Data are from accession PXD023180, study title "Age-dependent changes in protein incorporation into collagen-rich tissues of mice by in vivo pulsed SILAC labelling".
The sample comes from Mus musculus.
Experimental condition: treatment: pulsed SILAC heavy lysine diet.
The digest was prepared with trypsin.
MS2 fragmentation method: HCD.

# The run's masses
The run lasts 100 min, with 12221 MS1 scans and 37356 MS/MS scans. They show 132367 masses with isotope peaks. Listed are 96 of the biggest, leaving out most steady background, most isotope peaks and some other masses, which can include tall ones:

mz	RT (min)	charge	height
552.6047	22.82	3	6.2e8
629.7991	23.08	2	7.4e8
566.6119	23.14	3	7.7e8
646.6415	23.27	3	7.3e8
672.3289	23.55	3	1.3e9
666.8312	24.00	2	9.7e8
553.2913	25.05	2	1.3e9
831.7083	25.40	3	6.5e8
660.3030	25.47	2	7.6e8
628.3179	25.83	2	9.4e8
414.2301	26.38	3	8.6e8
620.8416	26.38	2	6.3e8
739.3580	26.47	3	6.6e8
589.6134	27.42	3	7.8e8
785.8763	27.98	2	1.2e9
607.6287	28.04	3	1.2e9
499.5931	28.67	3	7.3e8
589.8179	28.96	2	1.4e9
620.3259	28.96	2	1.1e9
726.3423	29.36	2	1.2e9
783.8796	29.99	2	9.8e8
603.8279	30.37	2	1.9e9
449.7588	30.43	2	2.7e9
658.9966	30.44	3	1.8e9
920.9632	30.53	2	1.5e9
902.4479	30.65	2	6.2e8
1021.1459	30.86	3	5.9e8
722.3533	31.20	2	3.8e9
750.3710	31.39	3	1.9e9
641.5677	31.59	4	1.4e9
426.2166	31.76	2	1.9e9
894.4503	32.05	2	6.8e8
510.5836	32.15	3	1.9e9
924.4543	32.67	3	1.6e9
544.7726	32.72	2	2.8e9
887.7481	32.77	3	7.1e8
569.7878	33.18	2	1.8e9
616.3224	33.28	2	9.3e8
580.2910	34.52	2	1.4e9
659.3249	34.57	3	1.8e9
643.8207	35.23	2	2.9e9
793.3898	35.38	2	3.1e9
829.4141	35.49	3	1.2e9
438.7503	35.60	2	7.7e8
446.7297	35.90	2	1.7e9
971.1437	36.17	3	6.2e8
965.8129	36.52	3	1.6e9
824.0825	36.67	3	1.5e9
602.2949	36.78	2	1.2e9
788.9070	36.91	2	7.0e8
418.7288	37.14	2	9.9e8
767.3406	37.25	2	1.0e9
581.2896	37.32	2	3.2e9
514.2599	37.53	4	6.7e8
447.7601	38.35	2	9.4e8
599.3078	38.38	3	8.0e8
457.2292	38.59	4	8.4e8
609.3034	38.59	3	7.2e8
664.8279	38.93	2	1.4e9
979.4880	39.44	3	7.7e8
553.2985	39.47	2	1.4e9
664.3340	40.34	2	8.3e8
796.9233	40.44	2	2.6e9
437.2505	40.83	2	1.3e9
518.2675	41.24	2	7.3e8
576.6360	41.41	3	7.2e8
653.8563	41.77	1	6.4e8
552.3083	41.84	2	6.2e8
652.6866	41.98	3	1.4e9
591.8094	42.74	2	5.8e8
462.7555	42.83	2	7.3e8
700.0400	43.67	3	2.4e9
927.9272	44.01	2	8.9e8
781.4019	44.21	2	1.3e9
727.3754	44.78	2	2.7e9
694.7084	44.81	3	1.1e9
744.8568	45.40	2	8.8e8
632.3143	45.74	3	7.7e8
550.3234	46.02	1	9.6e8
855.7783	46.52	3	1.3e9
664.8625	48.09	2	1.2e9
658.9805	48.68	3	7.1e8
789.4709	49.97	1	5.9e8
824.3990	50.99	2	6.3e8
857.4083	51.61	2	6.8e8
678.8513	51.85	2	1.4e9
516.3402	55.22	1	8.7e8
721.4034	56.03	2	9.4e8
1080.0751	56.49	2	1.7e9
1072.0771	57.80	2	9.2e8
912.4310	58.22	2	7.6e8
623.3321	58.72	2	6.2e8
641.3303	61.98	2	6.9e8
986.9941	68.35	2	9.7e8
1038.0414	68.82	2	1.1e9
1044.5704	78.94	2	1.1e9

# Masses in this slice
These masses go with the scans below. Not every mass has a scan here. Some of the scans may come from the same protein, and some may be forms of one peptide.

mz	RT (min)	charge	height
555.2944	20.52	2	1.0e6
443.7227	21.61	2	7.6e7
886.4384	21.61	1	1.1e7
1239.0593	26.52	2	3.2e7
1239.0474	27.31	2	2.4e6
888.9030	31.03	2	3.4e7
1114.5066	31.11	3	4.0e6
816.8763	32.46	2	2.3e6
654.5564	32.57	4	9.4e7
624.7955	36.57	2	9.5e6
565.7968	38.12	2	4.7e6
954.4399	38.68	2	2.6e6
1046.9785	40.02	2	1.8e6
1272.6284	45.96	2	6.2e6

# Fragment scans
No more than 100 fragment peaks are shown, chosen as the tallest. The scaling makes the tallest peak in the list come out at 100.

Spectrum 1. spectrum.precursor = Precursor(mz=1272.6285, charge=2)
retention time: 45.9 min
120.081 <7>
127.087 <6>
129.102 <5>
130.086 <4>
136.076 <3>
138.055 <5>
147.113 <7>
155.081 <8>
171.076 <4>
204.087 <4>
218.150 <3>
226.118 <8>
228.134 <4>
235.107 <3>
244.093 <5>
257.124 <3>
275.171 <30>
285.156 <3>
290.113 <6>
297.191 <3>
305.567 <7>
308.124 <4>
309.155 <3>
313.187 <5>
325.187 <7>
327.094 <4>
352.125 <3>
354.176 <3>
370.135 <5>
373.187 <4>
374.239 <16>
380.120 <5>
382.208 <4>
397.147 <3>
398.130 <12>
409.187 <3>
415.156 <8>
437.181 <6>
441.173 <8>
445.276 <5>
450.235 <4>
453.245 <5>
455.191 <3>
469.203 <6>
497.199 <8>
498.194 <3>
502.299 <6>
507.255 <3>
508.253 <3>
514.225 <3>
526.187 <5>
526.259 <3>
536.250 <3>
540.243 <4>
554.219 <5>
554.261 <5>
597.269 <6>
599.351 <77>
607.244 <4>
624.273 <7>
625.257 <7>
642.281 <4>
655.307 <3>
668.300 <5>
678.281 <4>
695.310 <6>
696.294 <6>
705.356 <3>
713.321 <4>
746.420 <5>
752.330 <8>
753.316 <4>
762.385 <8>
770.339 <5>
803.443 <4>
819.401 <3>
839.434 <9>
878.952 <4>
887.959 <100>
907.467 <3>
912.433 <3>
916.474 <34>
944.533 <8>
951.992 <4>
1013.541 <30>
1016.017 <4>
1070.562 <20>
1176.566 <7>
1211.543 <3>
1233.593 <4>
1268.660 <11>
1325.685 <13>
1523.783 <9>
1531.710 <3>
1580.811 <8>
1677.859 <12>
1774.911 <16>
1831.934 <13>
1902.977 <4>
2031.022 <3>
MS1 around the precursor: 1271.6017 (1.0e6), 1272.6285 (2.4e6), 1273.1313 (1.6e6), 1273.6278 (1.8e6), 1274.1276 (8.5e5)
Candidate sequences:
  GNDGAVGAAGPPGPTGPTGPP[Oxidation]GFPGAVGAK, moderate
Protein: Collagen alpha-1(I) chain (Col1a1, P11087), if the peptide is right
Peak labels:
Imm-F: 120.081
internal GP-28: 127.087
y1-18: 129.102
y1-17: 130.086
y1: 147.113
internal GP: 155.081
internal P[Oxidation]G: 171.076
y2: 218.150
internal AGP: 226.118
internal GAV: 228.134
internal DGA: 244.093
internal GAAG: 257.124
y3: 275.171
internal GAVG: 285.156
internal GPPG: 309.155
internal PGAV: 325.187
b4-17: 327.094
internal FPGA: 373.187
y4: 374.239
internal PGAVG: 382.208
b5-18: 397.147
b5-17: 398.130
b5: 415.156
y5: 445.276
internal PPGPT: 450.235
internal PGAVGA: 453.245
b6-17: 497.199
y6: 502.299
internal PPGPTG: 507.255
b6: 514.225
b7-17: 554.219
y7: 599.351
b8-18: 624.273
b8-17: 625.257
b8: 642.281
b9-18: 695.310
b9-17: 696.294
y16-17^2+: 705.356
b9: 713.321
y8: 746.420
b10-18: 752.330
b10-17: 753.316
b10: 770.339
y9: 803.443
y19^2+: 839.434
y20-18^2+: 878.952
y20^2+: 887.959
y21-18^2+: 907.467
y22^2+: 951.992
y11: 1013.541
y24^2+: 1016.017
y12: 1070.562
y14: 1268.660
y15: 1325.685
y17: 1523.783
b19: 1531.710
y18: 1580.811
y19: 1677.859
y20: 1774.911
y21: 1831.934
y22: 1902.977
y24: 2031.022

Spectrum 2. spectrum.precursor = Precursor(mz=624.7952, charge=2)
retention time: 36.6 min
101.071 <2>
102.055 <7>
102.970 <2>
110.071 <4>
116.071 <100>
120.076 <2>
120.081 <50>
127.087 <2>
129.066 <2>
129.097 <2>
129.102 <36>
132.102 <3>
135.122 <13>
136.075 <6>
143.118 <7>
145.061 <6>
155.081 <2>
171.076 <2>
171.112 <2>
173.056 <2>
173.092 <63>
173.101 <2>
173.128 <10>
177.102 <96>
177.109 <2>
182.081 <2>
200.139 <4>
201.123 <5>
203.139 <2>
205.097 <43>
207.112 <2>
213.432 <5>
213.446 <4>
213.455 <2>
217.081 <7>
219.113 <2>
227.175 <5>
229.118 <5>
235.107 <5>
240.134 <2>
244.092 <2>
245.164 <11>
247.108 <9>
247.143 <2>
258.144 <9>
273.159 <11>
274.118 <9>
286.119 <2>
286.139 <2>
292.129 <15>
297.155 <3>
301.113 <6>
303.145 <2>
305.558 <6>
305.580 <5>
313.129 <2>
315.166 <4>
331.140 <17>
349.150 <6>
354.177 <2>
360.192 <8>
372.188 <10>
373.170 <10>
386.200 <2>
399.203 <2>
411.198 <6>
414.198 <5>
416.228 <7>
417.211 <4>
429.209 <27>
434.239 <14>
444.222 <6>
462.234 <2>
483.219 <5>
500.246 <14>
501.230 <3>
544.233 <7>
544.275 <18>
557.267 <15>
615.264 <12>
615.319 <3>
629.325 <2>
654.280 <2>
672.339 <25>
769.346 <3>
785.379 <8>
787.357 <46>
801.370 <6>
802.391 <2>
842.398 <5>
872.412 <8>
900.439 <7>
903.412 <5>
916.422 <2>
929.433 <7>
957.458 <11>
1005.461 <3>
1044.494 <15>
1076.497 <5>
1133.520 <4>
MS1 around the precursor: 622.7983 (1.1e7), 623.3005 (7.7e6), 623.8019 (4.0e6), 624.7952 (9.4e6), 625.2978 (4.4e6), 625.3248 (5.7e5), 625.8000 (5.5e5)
Candidate sequences:
  GFSGLDGAKGDAGP, very strong
Protein: Collagen alpha-1(I) chain (Col1a1, P11087)
Peak labels:
internal GA-28: 101.071
y1: 116.071
Imm-F: 120.081
internal GA: 129.066
internal GL-28: 143.118
internal SG: 145.061
y2-18: 155.081
internal GL: 171.112
internal DG: 173.056
y2: 173.092
a2: 177.102
internal AK: 200.139
internal LD-28: 201.123
b2: 205.097
internal FS-28: 207.112
internal LD: 229.118
internal FS: 235.107
internal SGL-18: 240.134
internal DGA: 244.092
internal SGL: 258.144
b3-18: 274.118
internal GLD: 286.139
b3: 292.129
internal GDAG: 301.113
b4-18: 331.140
b4: 349.150
internal DGAK: 372.188
internal SGLD: 373.170
b9^2+: 417.211
a5: 434.239
b5-18: 444.222
b5: 462.234
y6: 544.275
y9-18: 769.346
y9: 787.357
y10: 900.439
y11: 957.458
b11: 1005.461
y12: 1044.494
b12: 1076.497
b13: 1133.520

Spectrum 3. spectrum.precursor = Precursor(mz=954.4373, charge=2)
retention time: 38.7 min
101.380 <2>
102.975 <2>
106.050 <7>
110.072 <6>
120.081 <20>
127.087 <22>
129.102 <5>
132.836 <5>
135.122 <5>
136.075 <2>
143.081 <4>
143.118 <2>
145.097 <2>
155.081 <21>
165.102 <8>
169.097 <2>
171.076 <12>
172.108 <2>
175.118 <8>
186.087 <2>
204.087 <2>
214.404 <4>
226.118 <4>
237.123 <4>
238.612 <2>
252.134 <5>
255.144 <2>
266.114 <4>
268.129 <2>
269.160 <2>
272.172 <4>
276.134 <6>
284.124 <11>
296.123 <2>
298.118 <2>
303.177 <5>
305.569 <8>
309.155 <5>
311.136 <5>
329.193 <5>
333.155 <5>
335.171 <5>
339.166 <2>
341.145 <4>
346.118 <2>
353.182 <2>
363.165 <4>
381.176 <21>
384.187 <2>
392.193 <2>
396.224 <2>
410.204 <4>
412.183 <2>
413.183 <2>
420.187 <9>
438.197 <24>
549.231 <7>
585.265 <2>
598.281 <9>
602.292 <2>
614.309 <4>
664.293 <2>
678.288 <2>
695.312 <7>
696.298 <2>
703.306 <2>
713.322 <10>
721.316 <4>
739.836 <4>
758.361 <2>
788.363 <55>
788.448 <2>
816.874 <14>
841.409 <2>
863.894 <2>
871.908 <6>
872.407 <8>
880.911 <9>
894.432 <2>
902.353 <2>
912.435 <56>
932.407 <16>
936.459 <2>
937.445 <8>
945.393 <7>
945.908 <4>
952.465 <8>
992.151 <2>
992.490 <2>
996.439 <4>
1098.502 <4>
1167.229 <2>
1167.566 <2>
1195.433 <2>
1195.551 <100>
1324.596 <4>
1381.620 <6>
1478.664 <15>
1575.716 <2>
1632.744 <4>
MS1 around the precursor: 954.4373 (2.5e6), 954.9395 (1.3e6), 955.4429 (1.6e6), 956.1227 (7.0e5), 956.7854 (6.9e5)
Candidate sequences:
  FQGPPGEPGEPGGSGPMGPR, very strong
Protein: Collagen alpha-1(I) chain (Col1a1, P11087)
Peak labels:
Imm-F: 120.081
internal GP-28: 127.087
internal GP: 155.081
y1: 175.118
internal QG: 186.087
internal GPP: 252.134
y2-17: 255.144
internal PGE-18: 266.114
y2: 272.172
b2: 276.134
internal PGE: 284.124
internal GPPG: 309.155
y3: 329.193
b3: 333.155
internal GEPG: 341.145
internal PPGE: 381.176
b4-17: 413.183
internal PGEPG: 438.197
y13^2+: 598.281
y6: 614.309
b7-18: 695.312
b7-17: 696.298
b7: 713.322
y16^2+: 739.836
y8: 758.361
y17^2+: 788.363
y18^2+: 816.874
y19-18^2+: 871.908
y19-18^2+ iso1: 872.407
y19^2+: 880.911
y10-18: 894.432
y10: 912.435
b10: 996.439
y12: 1098.502
y13: 1195.551
y14: 1324.596
y15: 1381.620
y16: 1478.664
y17: 1575.716
y18: 1632.744

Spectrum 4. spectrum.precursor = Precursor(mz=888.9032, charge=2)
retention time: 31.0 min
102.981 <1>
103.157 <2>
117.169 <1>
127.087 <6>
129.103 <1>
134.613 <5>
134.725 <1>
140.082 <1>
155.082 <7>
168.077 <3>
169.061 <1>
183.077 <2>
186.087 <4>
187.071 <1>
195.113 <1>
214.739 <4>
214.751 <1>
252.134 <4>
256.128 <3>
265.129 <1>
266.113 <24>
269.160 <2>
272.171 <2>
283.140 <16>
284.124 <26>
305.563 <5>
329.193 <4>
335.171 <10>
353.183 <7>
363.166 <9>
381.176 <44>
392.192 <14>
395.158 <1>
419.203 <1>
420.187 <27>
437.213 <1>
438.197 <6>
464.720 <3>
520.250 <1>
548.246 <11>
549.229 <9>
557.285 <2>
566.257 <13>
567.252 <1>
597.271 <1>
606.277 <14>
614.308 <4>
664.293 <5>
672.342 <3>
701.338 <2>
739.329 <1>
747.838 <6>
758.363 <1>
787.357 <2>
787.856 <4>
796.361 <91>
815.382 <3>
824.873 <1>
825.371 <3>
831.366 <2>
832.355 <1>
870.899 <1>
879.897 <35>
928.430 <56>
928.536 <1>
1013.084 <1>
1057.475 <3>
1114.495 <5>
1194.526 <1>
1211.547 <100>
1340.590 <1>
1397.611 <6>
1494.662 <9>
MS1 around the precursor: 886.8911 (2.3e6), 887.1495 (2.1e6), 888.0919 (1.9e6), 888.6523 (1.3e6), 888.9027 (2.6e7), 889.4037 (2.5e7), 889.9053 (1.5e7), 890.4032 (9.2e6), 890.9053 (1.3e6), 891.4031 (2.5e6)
Against scan 3, the neutral mass is about 131.07 Da lighter. Shared peaks include that scan's y2, y3, y6 and y8.
Candidate sequences:
  QGPPGEPGEP[Oxidation]GGSGPMGPR, very strong
Protein: Collagen alpha-1(I) chain (Col1a1, P11087)
Peak labels:
internal GP-28: 127.087
internal GP: 155.082
b2-18: 168.077
b2-17: 169.061
b2: 186.087
internal GE: 187.071
internal PP: 195.113
internal GPP: 252.134
b3-18: 265.129
b3-17: 266.113
y2: 272.171
b3: 283.140
internal PGE: 284.124
y3: 329.193
b4-17: 363.166
internal PPGE: 381.176
b5-18: 419.203
b5-17: 420.187
b5: 437.213
internal PGEPG: 438.197
y10^2+: 464.720
b6-18: 548.246
b6-17: 549.229
y5: 557.285
b6: 566.257
y13^2+: 606.277
y6: 614.308
y7: 701.338
y16^2+: 747.838
y8: 758.363
y17-18^2+: 787.357
y17-17^2+: 787.856
y17^2+: 796.361
y9: 815.382
y18^2+: 824.873
b9-18: 831.366
p-18^2+: 879.897
y10: 928.430
y11: 1057.475
y12: 1114.495
y13-17: 1194.526
y13: 1211.547
y14: 1340.590
y15: 1397.611
y16: 1494.662

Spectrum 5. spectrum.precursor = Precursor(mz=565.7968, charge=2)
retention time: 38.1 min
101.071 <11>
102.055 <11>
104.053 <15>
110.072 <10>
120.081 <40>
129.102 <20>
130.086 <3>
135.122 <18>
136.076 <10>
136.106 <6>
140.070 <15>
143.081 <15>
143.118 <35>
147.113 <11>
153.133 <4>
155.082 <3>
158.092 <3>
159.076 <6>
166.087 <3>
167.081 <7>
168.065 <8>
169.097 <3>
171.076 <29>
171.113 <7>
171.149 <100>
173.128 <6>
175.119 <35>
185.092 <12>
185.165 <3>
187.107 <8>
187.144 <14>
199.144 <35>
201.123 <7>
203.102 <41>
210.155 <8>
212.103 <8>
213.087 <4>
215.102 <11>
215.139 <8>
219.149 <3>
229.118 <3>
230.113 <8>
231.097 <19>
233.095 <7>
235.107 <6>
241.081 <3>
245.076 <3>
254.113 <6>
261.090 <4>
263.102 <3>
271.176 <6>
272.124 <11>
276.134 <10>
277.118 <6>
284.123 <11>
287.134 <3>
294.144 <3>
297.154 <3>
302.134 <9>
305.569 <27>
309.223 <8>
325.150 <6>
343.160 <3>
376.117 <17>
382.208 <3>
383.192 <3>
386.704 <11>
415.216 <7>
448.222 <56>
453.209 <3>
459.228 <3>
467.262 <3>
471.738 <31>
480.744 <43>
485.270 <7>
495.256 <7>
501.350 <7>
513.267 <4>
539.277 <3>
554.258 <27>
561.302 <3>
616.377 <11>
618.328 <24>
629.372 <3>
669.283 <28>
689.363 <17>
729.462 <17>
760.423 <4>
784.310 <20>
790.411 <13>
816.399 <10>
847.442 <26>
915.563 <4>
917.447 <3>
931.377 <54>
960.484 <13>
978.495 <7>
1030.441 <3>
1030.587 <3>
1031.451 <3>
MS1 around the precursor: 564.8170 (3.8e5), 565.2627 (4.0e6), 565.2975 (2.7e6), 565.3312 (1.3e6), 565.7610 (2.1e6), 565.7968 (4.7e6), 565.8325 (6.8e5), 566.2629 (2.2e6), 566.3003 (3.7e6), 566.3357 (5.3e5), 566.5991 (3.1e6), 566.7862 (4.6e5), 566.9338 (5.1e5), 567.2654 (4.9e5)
Candidate sequences:
  GLP[Oxidation]GTAGLP[Oxidation]GMK, weak
  GLP[Oxidation]GTAGLPGM[Oxidation]K, very weak
Protein: Collagen alpha-1(I) chain (Col1a1, P11087), if the peptide is right
Peak labels under the best match:
Imm-M: 104.053
y1-18: 129.102
y1-17: 130.086
a2: 143.118
y1: 147.113
b2: 171.113
internal GTA-18: 212.103
internal GTA: 230.113
internal P[Oxidation]GT-18: 254.113
internal P[Oxidation]GT: 272.124
internal GTAG: 287.134
internal P[Oxidation]GTA: 343.160
y8-18^2+: 386.704
y9-18^2+: 415.216
y4: 448.222
y10-18^2+: 471.738
y10^2+: 480.744
a6: 485.270
b6-18: 495.256
b6: 513.267
y5: 561.302
y6: 618.328
y7: 689.363
y8: 790.411
y10: 960.484

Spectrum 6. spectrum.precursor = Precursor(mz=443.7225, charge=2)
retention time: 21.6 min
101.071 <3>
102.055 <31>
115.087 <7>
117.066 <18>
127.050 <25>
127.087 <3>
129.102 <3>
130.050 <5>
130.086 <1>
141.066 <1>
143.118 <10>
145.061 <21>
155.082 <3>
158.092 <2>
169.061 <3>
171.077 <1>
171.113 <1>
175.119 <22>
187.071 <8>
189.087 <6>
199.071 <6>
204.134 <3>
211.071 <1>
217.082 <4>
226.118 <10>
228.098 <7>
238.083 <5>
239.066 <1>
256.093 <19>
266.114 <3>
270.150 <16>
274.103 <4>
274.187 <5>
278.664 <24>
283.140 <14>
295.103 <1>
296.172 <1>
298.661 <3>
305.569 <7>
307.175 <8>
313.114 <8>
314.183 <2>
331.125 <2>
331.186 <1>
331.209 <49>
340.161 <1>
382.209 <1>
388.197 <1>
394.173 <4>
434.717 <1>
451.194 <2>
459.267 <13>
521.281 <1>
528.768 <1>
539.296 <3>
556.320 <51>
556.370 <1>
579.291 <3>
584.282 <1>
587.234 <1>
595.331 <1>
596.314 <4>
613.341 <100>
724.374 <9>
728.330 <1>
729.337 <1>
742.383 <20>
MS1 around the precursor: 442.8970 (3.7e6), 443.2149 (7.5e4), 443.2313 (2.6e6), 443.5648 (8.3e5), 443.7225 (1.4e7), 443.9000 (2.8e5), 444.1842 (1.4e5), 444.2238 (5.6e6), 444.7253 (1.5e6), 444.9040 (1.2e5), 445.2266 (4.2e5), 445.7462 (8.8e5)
Candidate sequences:
  GSEGPQGVR, very strong
Protein: Collagen alpha-1(I) chain (Col1a1, P11087)
Peak labels:
Imm-Q: 101.071
Imm-E: 102.055
a2: 117.066
b2-18: 127.050
internal GP-28: 127.087
b2: 145.061
internal GP: 155.082
y1-17: 158.092
internal EG-18: 169.061
y1: 175.119
internal EG: 187.071
internal SE-28: 189.087
internal SE-18: 199.071
internal SE: 217.082
internal PQ: 226.118
b3-18: 256.093
y5-17^2+: 270.150
b3: 274.103
y2: 274.187
y5^2+: 278.664
internal GPQ: 283.140
y6-17^2+: 298.661
y6^2+: 307.175
b4-18: 313.114
y3-17: 314.183
b4: 331.125
y3: 331.209
internal GPQG: 340.161
internal PQGV: 382.209
p-18^2+: 434.717
y4: 459.267
y5-17: 539.296
y5: 556.320
y6-17: 596.314
y6: 613.341
y7-18: 724.374
y7: 742.383

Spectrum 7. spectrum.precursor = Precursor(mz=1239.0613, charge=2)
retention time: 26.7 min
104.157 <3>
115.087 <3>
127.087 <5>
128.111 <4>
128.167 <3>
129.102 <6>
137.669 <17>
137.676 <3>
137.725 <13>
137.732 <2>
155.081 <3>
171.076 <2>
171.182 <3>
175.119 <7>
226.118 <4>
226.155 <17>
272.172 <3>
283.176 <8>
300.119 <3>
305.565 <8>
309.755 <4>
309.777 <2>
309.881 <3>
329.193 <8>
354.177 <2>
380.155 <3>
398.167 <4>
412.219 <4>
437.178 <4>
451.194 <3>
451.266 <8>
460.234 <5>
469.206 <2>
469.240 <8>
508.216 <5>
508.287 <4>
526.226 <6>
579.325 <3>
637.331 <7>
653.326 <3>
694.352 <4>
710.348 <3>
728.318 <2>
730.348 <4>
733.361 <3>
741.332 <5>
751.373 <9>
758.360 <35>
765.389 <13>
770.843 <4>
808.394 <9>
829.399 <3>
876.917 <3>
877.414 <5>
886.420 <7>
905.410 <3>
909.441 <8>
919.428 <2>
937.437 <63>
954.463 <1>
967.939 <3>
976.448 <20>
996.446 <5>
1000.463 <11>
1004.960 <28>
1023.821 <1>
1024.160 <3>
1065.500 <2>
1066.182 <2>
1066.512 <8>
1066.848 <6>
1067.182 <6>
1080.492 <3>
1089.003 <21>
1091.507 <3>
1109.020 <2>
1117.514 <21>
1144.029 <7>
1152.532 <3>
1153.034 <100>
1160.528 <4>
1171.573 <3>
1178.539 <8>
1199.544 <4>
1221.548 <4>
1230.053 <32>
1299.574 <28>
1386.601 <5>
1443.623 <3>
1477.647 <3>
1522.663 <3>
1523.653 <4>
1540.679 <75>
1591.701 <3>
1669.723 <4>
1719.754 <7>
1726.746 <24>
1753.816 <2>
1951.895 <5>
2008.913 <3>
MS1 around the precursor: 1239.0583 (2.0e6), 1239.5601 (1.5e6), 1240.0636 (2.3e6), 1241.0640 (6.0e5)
Candidate sequences:
  GDAGPAGPKGEPGSP[Oxidation]GENGAP[Oxidation]GQMGPR, moderate
Protein: Collagen alpha-1(I) chain (Col1a1, P11087), if the peptide is right
Peak labels:
internal GP-28: 127.087
internal GP: 155.081
internal P[Oxidation]G: 171.076
y1: 175.119
internal AGP: 226.118
internal PK: 226.155
y2: 272.172
internal GPK: 283.176
internal P[Oxidation]GE: 300.119
y3: 329.193
b5-18: 380.155
b5: 398.167
internal PKGE: 412.219
b6-18: 451.194
internal PAGPK: 451.266
y4: 460.234
b6: 469.206
b7-18: 508.216
internal PAGPKG: 508.287
b7: 526.226
b9-18: 733.361
y7-17: 741.332
b9: 751.373
y7: 758.360
y16^2+: 770.843
b10: 808.394
y8: 829.399
y9: 886.420
a11: 909.441
b11-18: 919.428
b11: 937.437
y20-17^2+: 967.939
y20^2+: 976.448
y21-17^2+: 996.446
y10: 1000.463
y21^2+: 1004.960
y23-17^2+: 1080.492
y23^2+: 1089.003
b13: 1091.507
y24^2+: 1117.514
y25-18^2+: 1144.029
y25^2+: 1153.034
b14-18: 1160.528
b14: 1178.539
p-18^2+: 1230.053
y13: 1299.574
y14: 1386.601
y15: 1443.623
b17: 1477.647
y16-18: 1522.663
y16-17: 1523.653
y16: 1540.679
b18: 1591.701
y17: 1669.723
b20: 1719.754
y18: 1726.746
y20: 1951.895
y21: 2008.913

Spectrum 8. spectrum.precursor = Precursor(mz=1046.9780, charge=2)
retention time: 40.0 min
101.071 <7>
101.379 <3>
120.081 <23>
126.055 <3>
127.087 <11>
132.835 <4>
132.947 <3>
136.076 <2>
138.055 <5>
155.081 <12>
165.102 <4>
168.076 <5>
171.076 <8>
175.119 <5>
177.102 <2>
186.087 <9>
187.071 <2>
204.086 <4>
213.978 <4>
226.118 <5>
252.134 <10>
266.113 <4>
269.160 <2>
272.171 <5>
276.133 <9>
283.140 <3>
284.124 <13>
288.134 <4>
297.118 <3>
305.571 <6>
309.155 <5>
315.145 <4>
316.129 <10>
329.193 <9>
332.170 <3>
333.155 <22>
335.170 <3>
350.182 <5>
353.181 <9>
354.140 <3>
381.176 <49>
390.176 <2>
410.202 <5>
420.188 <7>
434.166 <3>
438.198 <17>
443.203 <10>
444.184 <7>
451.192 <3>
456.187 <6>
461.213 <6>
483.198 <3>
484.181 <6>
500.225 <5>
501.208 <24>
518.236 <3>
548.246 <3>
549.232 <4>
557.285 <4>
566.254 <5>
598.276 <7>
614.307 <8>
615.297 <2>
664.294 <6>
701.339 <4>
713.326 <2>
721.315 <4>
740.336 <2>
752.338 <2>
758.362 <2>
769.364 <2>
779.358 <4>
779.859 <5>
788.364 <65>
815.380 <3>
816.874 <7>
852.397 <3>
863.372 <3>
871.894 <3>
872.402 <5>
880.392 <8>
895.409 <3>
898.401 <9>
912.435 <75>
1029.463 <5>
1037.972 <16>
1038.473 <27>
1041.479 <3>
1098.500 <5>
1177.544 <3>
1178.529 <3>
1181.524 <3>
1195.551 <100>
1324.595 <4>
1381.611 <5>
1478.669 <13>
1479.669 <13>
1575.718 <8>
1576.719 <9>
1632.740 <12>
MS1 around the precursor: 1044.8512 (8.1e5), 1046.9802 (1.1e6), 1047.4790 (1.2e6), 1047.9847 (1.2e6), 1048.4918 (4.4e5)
Compared with scan 3, the neutral mass is about 185.08 Da heavier. Recurring here: scan 3's y13^2+, y14, y15, y16, y17, y17^2+, y18 and y18^2+. Moved by the same mass: that scan's b2 to 461.213 (b4 here), b3 to 518.236 (b5 here), b7 to 898.401 (b9 here), b10 to 1181.524 (b12 here).
Candidate sequences:
  QGFQGPPGEPGEPGGSGPMGPR, very strong
Protein: Collagen alpha-1(I) chain (Col1a1, P11087)
Peak labels:
a1: 101.071
Imm-F: 120.081
internal GP-28: 127.087
internal GP: 155.081
b2-18: 168.076
y1: 175.119
b2: 186.087
internal GE: 187.071
internal GPP: 252.134
internal PGE-18: 266.113
y2: 272.171
internal FQ: 276.133
internal QGP: 283.140
internal PGE: 284.124
internal GPPG: 309.155
b3-18: 315.145
b3-17: 316.129
y3: 329.193
b3: 333.155
internal PPGE: 381.176
internal GFQG: 390.176
internal PGEPG: 438.198
b4-18: 443.203
b4-17: 444.184
b4: 461.213
b5-18: 500.225
b5-17: 501.208
b5: 518.236
y5: 557.285
y13^2+: 598.276
y6: 614.307
y7: 701.339
b8-17: 752.338
y8: 758.362
b8: 769.364
y17-18^2+: 779.358
y17-18^2+ iso1: 779.859
y17^2+: 788.364
y9: 815.380
y18^2+: 816.874
y19-18^2+: 871.894
y19-18^2+ iso1: 872.402
b9-18: 880.392
y10-17: 895.409
b9: 898.401
y10: 912.435
p-18^2+: 1037.972
p-17^2+: 1038.473
y11: 1041.479
y12: 1098.500
y13-18: 1177.544
y13-17: 1178.529
b12: 1181.524
y13: 1195.551
y14: 1324.595
y15: 1381.611
y16: 1478.669
y16 iso1: 1479.669
y17: 1575.718
y17 iso1: 1576.719
y18: 1632.740

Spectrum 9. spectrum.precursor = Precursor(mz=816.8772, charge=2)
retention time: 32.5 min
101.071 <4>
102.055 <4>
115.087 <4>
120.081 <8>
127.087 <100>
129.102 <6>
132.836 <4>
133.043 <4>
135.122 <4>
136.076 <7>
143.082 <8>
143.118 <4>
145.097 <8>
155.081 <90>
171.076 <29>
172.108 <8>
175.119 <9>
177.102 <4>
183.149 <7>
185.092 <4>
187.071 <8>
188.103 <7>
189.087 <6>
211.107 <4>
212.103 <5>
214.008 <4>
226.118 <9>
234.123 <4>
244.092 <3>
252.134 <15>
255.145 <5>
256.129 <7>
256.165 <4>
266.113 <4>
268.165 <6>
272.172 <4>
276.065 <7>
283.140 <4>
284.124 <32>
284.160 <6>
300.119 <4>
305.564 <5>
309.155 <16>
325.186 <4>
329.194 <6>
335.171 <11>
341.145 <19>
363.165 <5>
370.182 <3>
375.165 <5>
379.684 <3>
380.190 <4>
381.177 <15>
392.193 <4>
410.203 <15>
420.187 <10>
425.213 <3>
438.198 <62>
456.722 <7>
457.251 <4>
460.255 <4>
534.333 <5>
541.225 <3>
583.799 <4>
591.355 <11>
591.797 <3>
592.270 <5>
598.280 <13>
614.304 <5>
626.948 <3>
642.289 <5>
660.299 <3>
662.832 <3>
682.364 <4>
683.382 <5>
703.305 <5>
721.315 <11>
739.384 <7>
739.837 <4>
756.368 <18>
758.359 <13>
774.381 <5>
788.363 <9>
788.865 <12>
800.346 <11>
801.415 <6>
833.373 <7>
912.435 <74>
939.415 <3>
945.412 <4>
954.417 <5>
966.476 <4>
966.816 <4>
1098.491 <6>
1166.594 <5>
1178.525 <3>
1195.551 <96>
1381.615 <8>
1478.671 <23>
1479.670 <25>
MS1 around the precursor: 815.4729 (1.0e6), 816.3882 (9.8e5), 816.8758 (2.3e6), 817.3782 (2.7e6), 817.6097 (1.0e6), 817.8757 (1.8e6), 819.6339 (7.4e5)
Relative to scan 3, this peptide measures about 275.12 Da lighter. Shared peaks include that scan's y10, y12, y13, y13^2+, y15, y16, y16^2+ and y17^2+. Shifted by that mass: scan 3's b7 to 438.198 (b5 here), b10 to 721.315 (b8 here).
Candidate sequences:
  GPPGEPGEPGGSGPMGPR, very strong
Protein: Collagen alpha-1(I) chain (Col1a1, P11087)
Peak labels:
Imm-E: 102.055
a2: 127.087
b2: 155.081
y1: 175.119
internal GE: 187.071
internal PGG: 212.103
b3-18: 234.123
b3: 252.134
y2-17: 255.145
internal PGE-18: 266.113
y2: 272.172
internal PGE: 284.124
b4: 309.155
y3: 329.194
internal GEPG: 341.145
internal PPGE: 381.177
a5: 410.203
b5-18: 420.187
b5: 438.198
y10^2+: 456.722
b7: 592.270
y13^2+: 598.280
y6: 614.304
b8-18: 703.305
b8: 721.315
y16^2+: 739.837
y8: 758.359
y17^2+: 788.363
y17^2+ iso1: 788.865
y10: 912.435
y12: 1098.491
y13-17: 1178.525
y13: 1195.551
y15: 1381.615
y16: 1478.671
y16 iso1: 1479.670

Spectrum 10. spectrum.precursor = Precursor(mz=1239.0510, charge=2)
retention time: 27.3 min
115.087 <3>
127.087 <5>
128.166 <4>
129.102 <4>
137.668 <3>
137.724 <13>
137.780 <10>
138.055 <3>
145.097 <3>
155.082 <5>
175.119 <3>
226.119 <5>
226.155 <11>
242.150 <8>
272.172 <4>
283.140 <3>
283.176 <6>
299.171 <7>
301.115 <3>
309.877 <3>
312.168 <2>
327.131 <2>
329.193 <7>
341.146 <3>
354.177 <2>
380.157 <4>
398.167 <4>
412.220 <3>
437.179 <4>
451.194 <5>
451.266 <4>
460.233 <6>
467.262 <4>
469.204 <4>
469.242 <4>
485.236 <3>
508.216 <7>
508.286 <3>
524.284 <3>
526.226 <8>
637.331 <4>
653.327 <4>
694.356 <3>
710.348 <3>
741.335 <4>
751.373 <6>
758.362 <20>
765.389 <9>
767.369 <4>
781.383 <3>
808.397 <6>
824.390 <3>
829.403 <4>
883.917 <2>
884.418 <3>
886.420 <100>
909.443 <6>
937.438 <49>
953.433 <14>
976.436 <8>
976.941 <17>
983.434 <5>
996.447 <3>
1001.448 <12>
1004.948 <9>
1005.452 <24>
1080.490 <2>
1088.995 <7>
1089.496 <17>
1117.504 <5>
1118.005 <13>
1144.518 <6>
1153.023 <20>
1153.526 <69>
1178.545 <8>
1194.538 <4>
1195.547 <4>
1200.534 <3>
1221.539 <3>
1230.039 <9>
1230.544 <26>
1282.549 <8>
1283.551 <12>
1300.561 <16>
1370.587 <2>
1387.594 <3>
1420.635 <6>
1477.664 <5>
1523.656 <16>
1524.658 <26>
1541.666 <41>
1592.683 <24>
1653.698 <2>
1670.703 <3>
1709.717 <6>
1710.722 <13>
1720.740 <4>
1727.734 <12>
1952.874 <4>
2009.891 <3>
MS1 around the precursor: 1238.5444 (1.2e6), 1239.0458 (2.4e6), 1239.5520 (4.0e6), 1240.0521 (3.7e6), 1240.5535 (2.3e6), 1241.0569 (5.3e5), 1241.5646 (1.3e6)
Candidate sequences:
  GDAGPAGPKGEPGSP[Oxidation]GENGAP[Oxidation]GQMGPR, very weak
Protein: Collagen alpha-1(I) chain (Col1a1, P11087), if the peptide is right
Peak labels:
internal GP-28: 127.087
internal GP: 155.082
y1: 175.119
internal AGP: 226.119
internal PK: 226.155
y2: 272.172
internal GPAG: 283.140
internal GPK: 283.176
b4: 301.115
y3-17: 312.168
y3: 329.193
internal DAGP: 341.146
b5-18: 380.157
b5: 398.167
internal PKGE: 412.220
b6-18: 451.194
internal PAGPK: 451.266
y4: 460.233
b6: 469.204
b7-18: 508.216
internal PAGPKG: 508.286
b7: 526.226
y7-17: 741.335
b9: 751.373
y7: 758.362
b10: 808.397
y8: 829.403
y9: 886.420
a11: 909.443
b11: 937.438
y10-17: 983.434
y21-17^2+: 996.447
y23-17^2+: 1080.490
y25-17^2+: 1144.518
b14: 1178.545
p-17^2+: 1230.544
y13-17: 1282.549
y13-17 iso1: 1283.551
b17: 1477.664
y16-17: 1523.656
y16-17 iso1: 1524.658
y18-17: 1709.717

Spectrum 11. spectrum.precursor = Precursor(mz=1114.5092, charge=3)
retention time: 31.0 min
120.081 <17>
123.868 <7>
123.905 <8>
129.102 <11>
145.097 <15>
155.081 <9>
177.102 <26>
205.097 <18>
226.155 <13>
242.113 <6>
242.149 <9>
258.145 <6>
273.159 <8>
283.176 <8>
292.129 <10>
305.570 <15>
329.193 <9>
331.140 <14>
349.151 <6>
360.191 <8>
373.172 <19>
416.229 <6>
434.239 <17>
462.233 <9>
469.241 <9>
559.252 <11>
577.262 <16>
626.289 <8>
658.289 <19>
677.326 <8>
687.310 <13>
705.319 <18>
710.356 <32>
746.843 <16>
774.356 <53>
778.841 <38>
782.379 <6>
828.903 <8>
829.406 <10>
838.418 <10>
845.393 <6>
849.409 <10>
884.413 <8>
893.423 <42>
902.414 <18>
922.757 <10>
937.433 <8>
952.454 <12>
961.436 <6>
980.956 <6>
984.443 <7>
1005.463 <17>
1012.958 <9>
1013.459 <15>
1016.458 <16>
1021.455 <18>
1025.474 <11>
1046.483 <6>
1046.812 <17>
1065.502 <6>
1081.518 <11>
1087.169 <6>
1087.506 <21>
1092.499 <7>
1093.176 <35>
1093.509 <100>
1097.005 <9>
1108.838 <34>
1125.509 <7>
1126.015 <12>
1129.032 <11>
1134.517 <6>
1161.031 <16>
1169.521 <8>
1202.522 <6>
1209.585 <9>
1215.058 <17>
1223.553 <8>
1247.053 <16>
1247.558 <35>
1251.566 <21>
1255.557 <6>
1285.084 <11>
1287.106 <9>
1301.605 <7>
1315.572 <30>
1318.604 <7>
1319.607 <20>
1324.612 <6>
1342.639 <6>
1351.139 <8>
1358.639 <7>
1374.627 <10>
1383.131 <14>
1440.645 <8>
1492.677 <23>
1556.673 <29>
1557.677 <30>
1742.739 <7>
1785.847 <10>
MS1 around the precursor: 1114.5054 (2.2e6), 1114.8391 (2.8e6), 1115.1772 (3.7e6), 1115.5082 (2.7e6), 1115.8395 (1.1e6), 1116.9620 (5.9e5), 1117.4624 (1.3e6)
Candidate sequences: unassigned

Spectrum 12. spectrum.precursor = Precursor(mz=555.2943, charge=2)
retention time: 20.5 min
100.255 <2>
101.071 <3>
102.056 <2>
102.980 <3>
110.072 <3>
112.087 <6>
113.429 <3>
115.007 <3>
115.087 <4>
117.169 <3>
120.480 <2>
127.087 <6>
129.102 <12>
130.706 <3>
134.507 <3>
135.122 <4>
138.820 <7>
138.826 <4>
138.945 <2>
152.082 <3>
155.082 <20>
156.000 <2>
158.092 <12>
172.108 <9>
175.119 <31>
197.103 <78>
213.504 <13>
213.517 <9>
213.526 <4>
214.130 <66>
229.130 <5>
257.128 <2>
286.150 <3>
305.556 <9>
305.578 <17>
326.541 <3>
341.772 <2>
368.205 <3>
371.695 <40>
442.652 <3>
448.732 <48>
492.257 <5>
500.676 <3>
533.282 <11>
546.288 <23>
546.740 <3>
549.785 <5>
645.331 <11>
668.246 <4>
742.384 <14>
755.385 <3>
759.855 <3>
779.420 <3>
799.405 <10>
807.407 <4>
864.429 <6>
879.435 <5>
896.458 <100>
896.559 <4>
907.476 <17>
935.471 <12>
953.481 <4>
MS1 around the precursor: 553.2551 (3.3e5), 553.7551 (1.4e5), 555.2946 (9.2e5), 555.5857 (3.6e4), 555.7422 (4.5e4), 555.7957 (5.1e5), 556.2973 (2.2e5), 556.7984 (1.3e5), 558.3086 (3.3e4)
Candidate sequences:
  GRPGPP[Oxidation]GTAGAR, moderate
Protein: Collagen alpha-1(I) chain (Col1a1, P11087), if the peptide is right
Peak labels:
Imm-R-17: 112.087
internal PG-28: 127.087
internal PG: 155.082
y1-17: 158.092
y1: 175.119
b2-17: 197.103
b2: 214.130
y2-17: 229.130
y3-17: 286.150
b4: 368.205
y8^2+: 371.695
y10^2+: 448.732
p-18^2+: 546.288
y7: 645.331
y8: 742.384
a9: 779.420
y9: 799.405
b9: 807.407
b10: 864.429
y10-17: 879.435
y10: 896.458
a11: 907.476
b11: 935.471

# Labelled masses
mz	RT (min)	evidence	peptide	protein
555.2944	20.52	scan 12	GRPGPP[Oxidation]GTAGAR (uncertain)	Col1a1, if the peptide is right
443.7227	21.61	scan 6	GSEGPQGVR	Col1a1
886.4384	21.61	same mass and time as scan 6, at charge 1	GSEGPQGVR	Col1a1
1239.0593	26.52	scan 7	GDAGPAGPKGEPGSP[Oxidation]GENGAP[Oxidation]GQMGPR (uncertain)	Col1a1, if the peptide is right
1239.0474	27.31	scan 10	GDAGPAGPKGEPGSP[Oxidation]GENGAP[Oxidation]GQMGPR (only a guess)	Col1a1, if the peptide is right
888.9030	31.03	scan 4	QGPPGEPGEP[Oxidation]GGSGPMGPR	Col1a1
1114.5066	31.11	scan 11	unknown	-
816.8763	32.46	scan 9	GPPGEPGEPGGSGPMGPR	Col1a1
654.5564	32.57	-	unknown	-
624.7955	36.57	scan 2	GFSGLDGAKGDAGP	Col1a1
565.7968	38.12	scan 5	GLP[Oxidation]GTAGLP[Oxidation]GMK (only a guess)	Col1a1, if the peptide is right
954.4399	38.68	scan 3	FQGPPGEPGEPGGSGPMGPR	Col1a1
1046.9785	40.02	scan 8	QGFQGPPGEPGEPGGSGPMGPR	Col1a1
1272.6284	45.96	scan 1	GNDGAVGAAGPPGPTGPTGPP[Oxidation]GFPGAVGAK (uncertain)	Col1a1, if the peptide is right

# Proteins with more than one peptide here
- Scans 2, 3, 4, 6, 8 and 9: 6 peptides of Collagen alpha-1(I) chain (Col1a1, P11087). These scans cover residues 188-209, 258-271 and 351-359 of its 1453 residues. Scans 1, 5, 7, 10 and 12 may belong here too.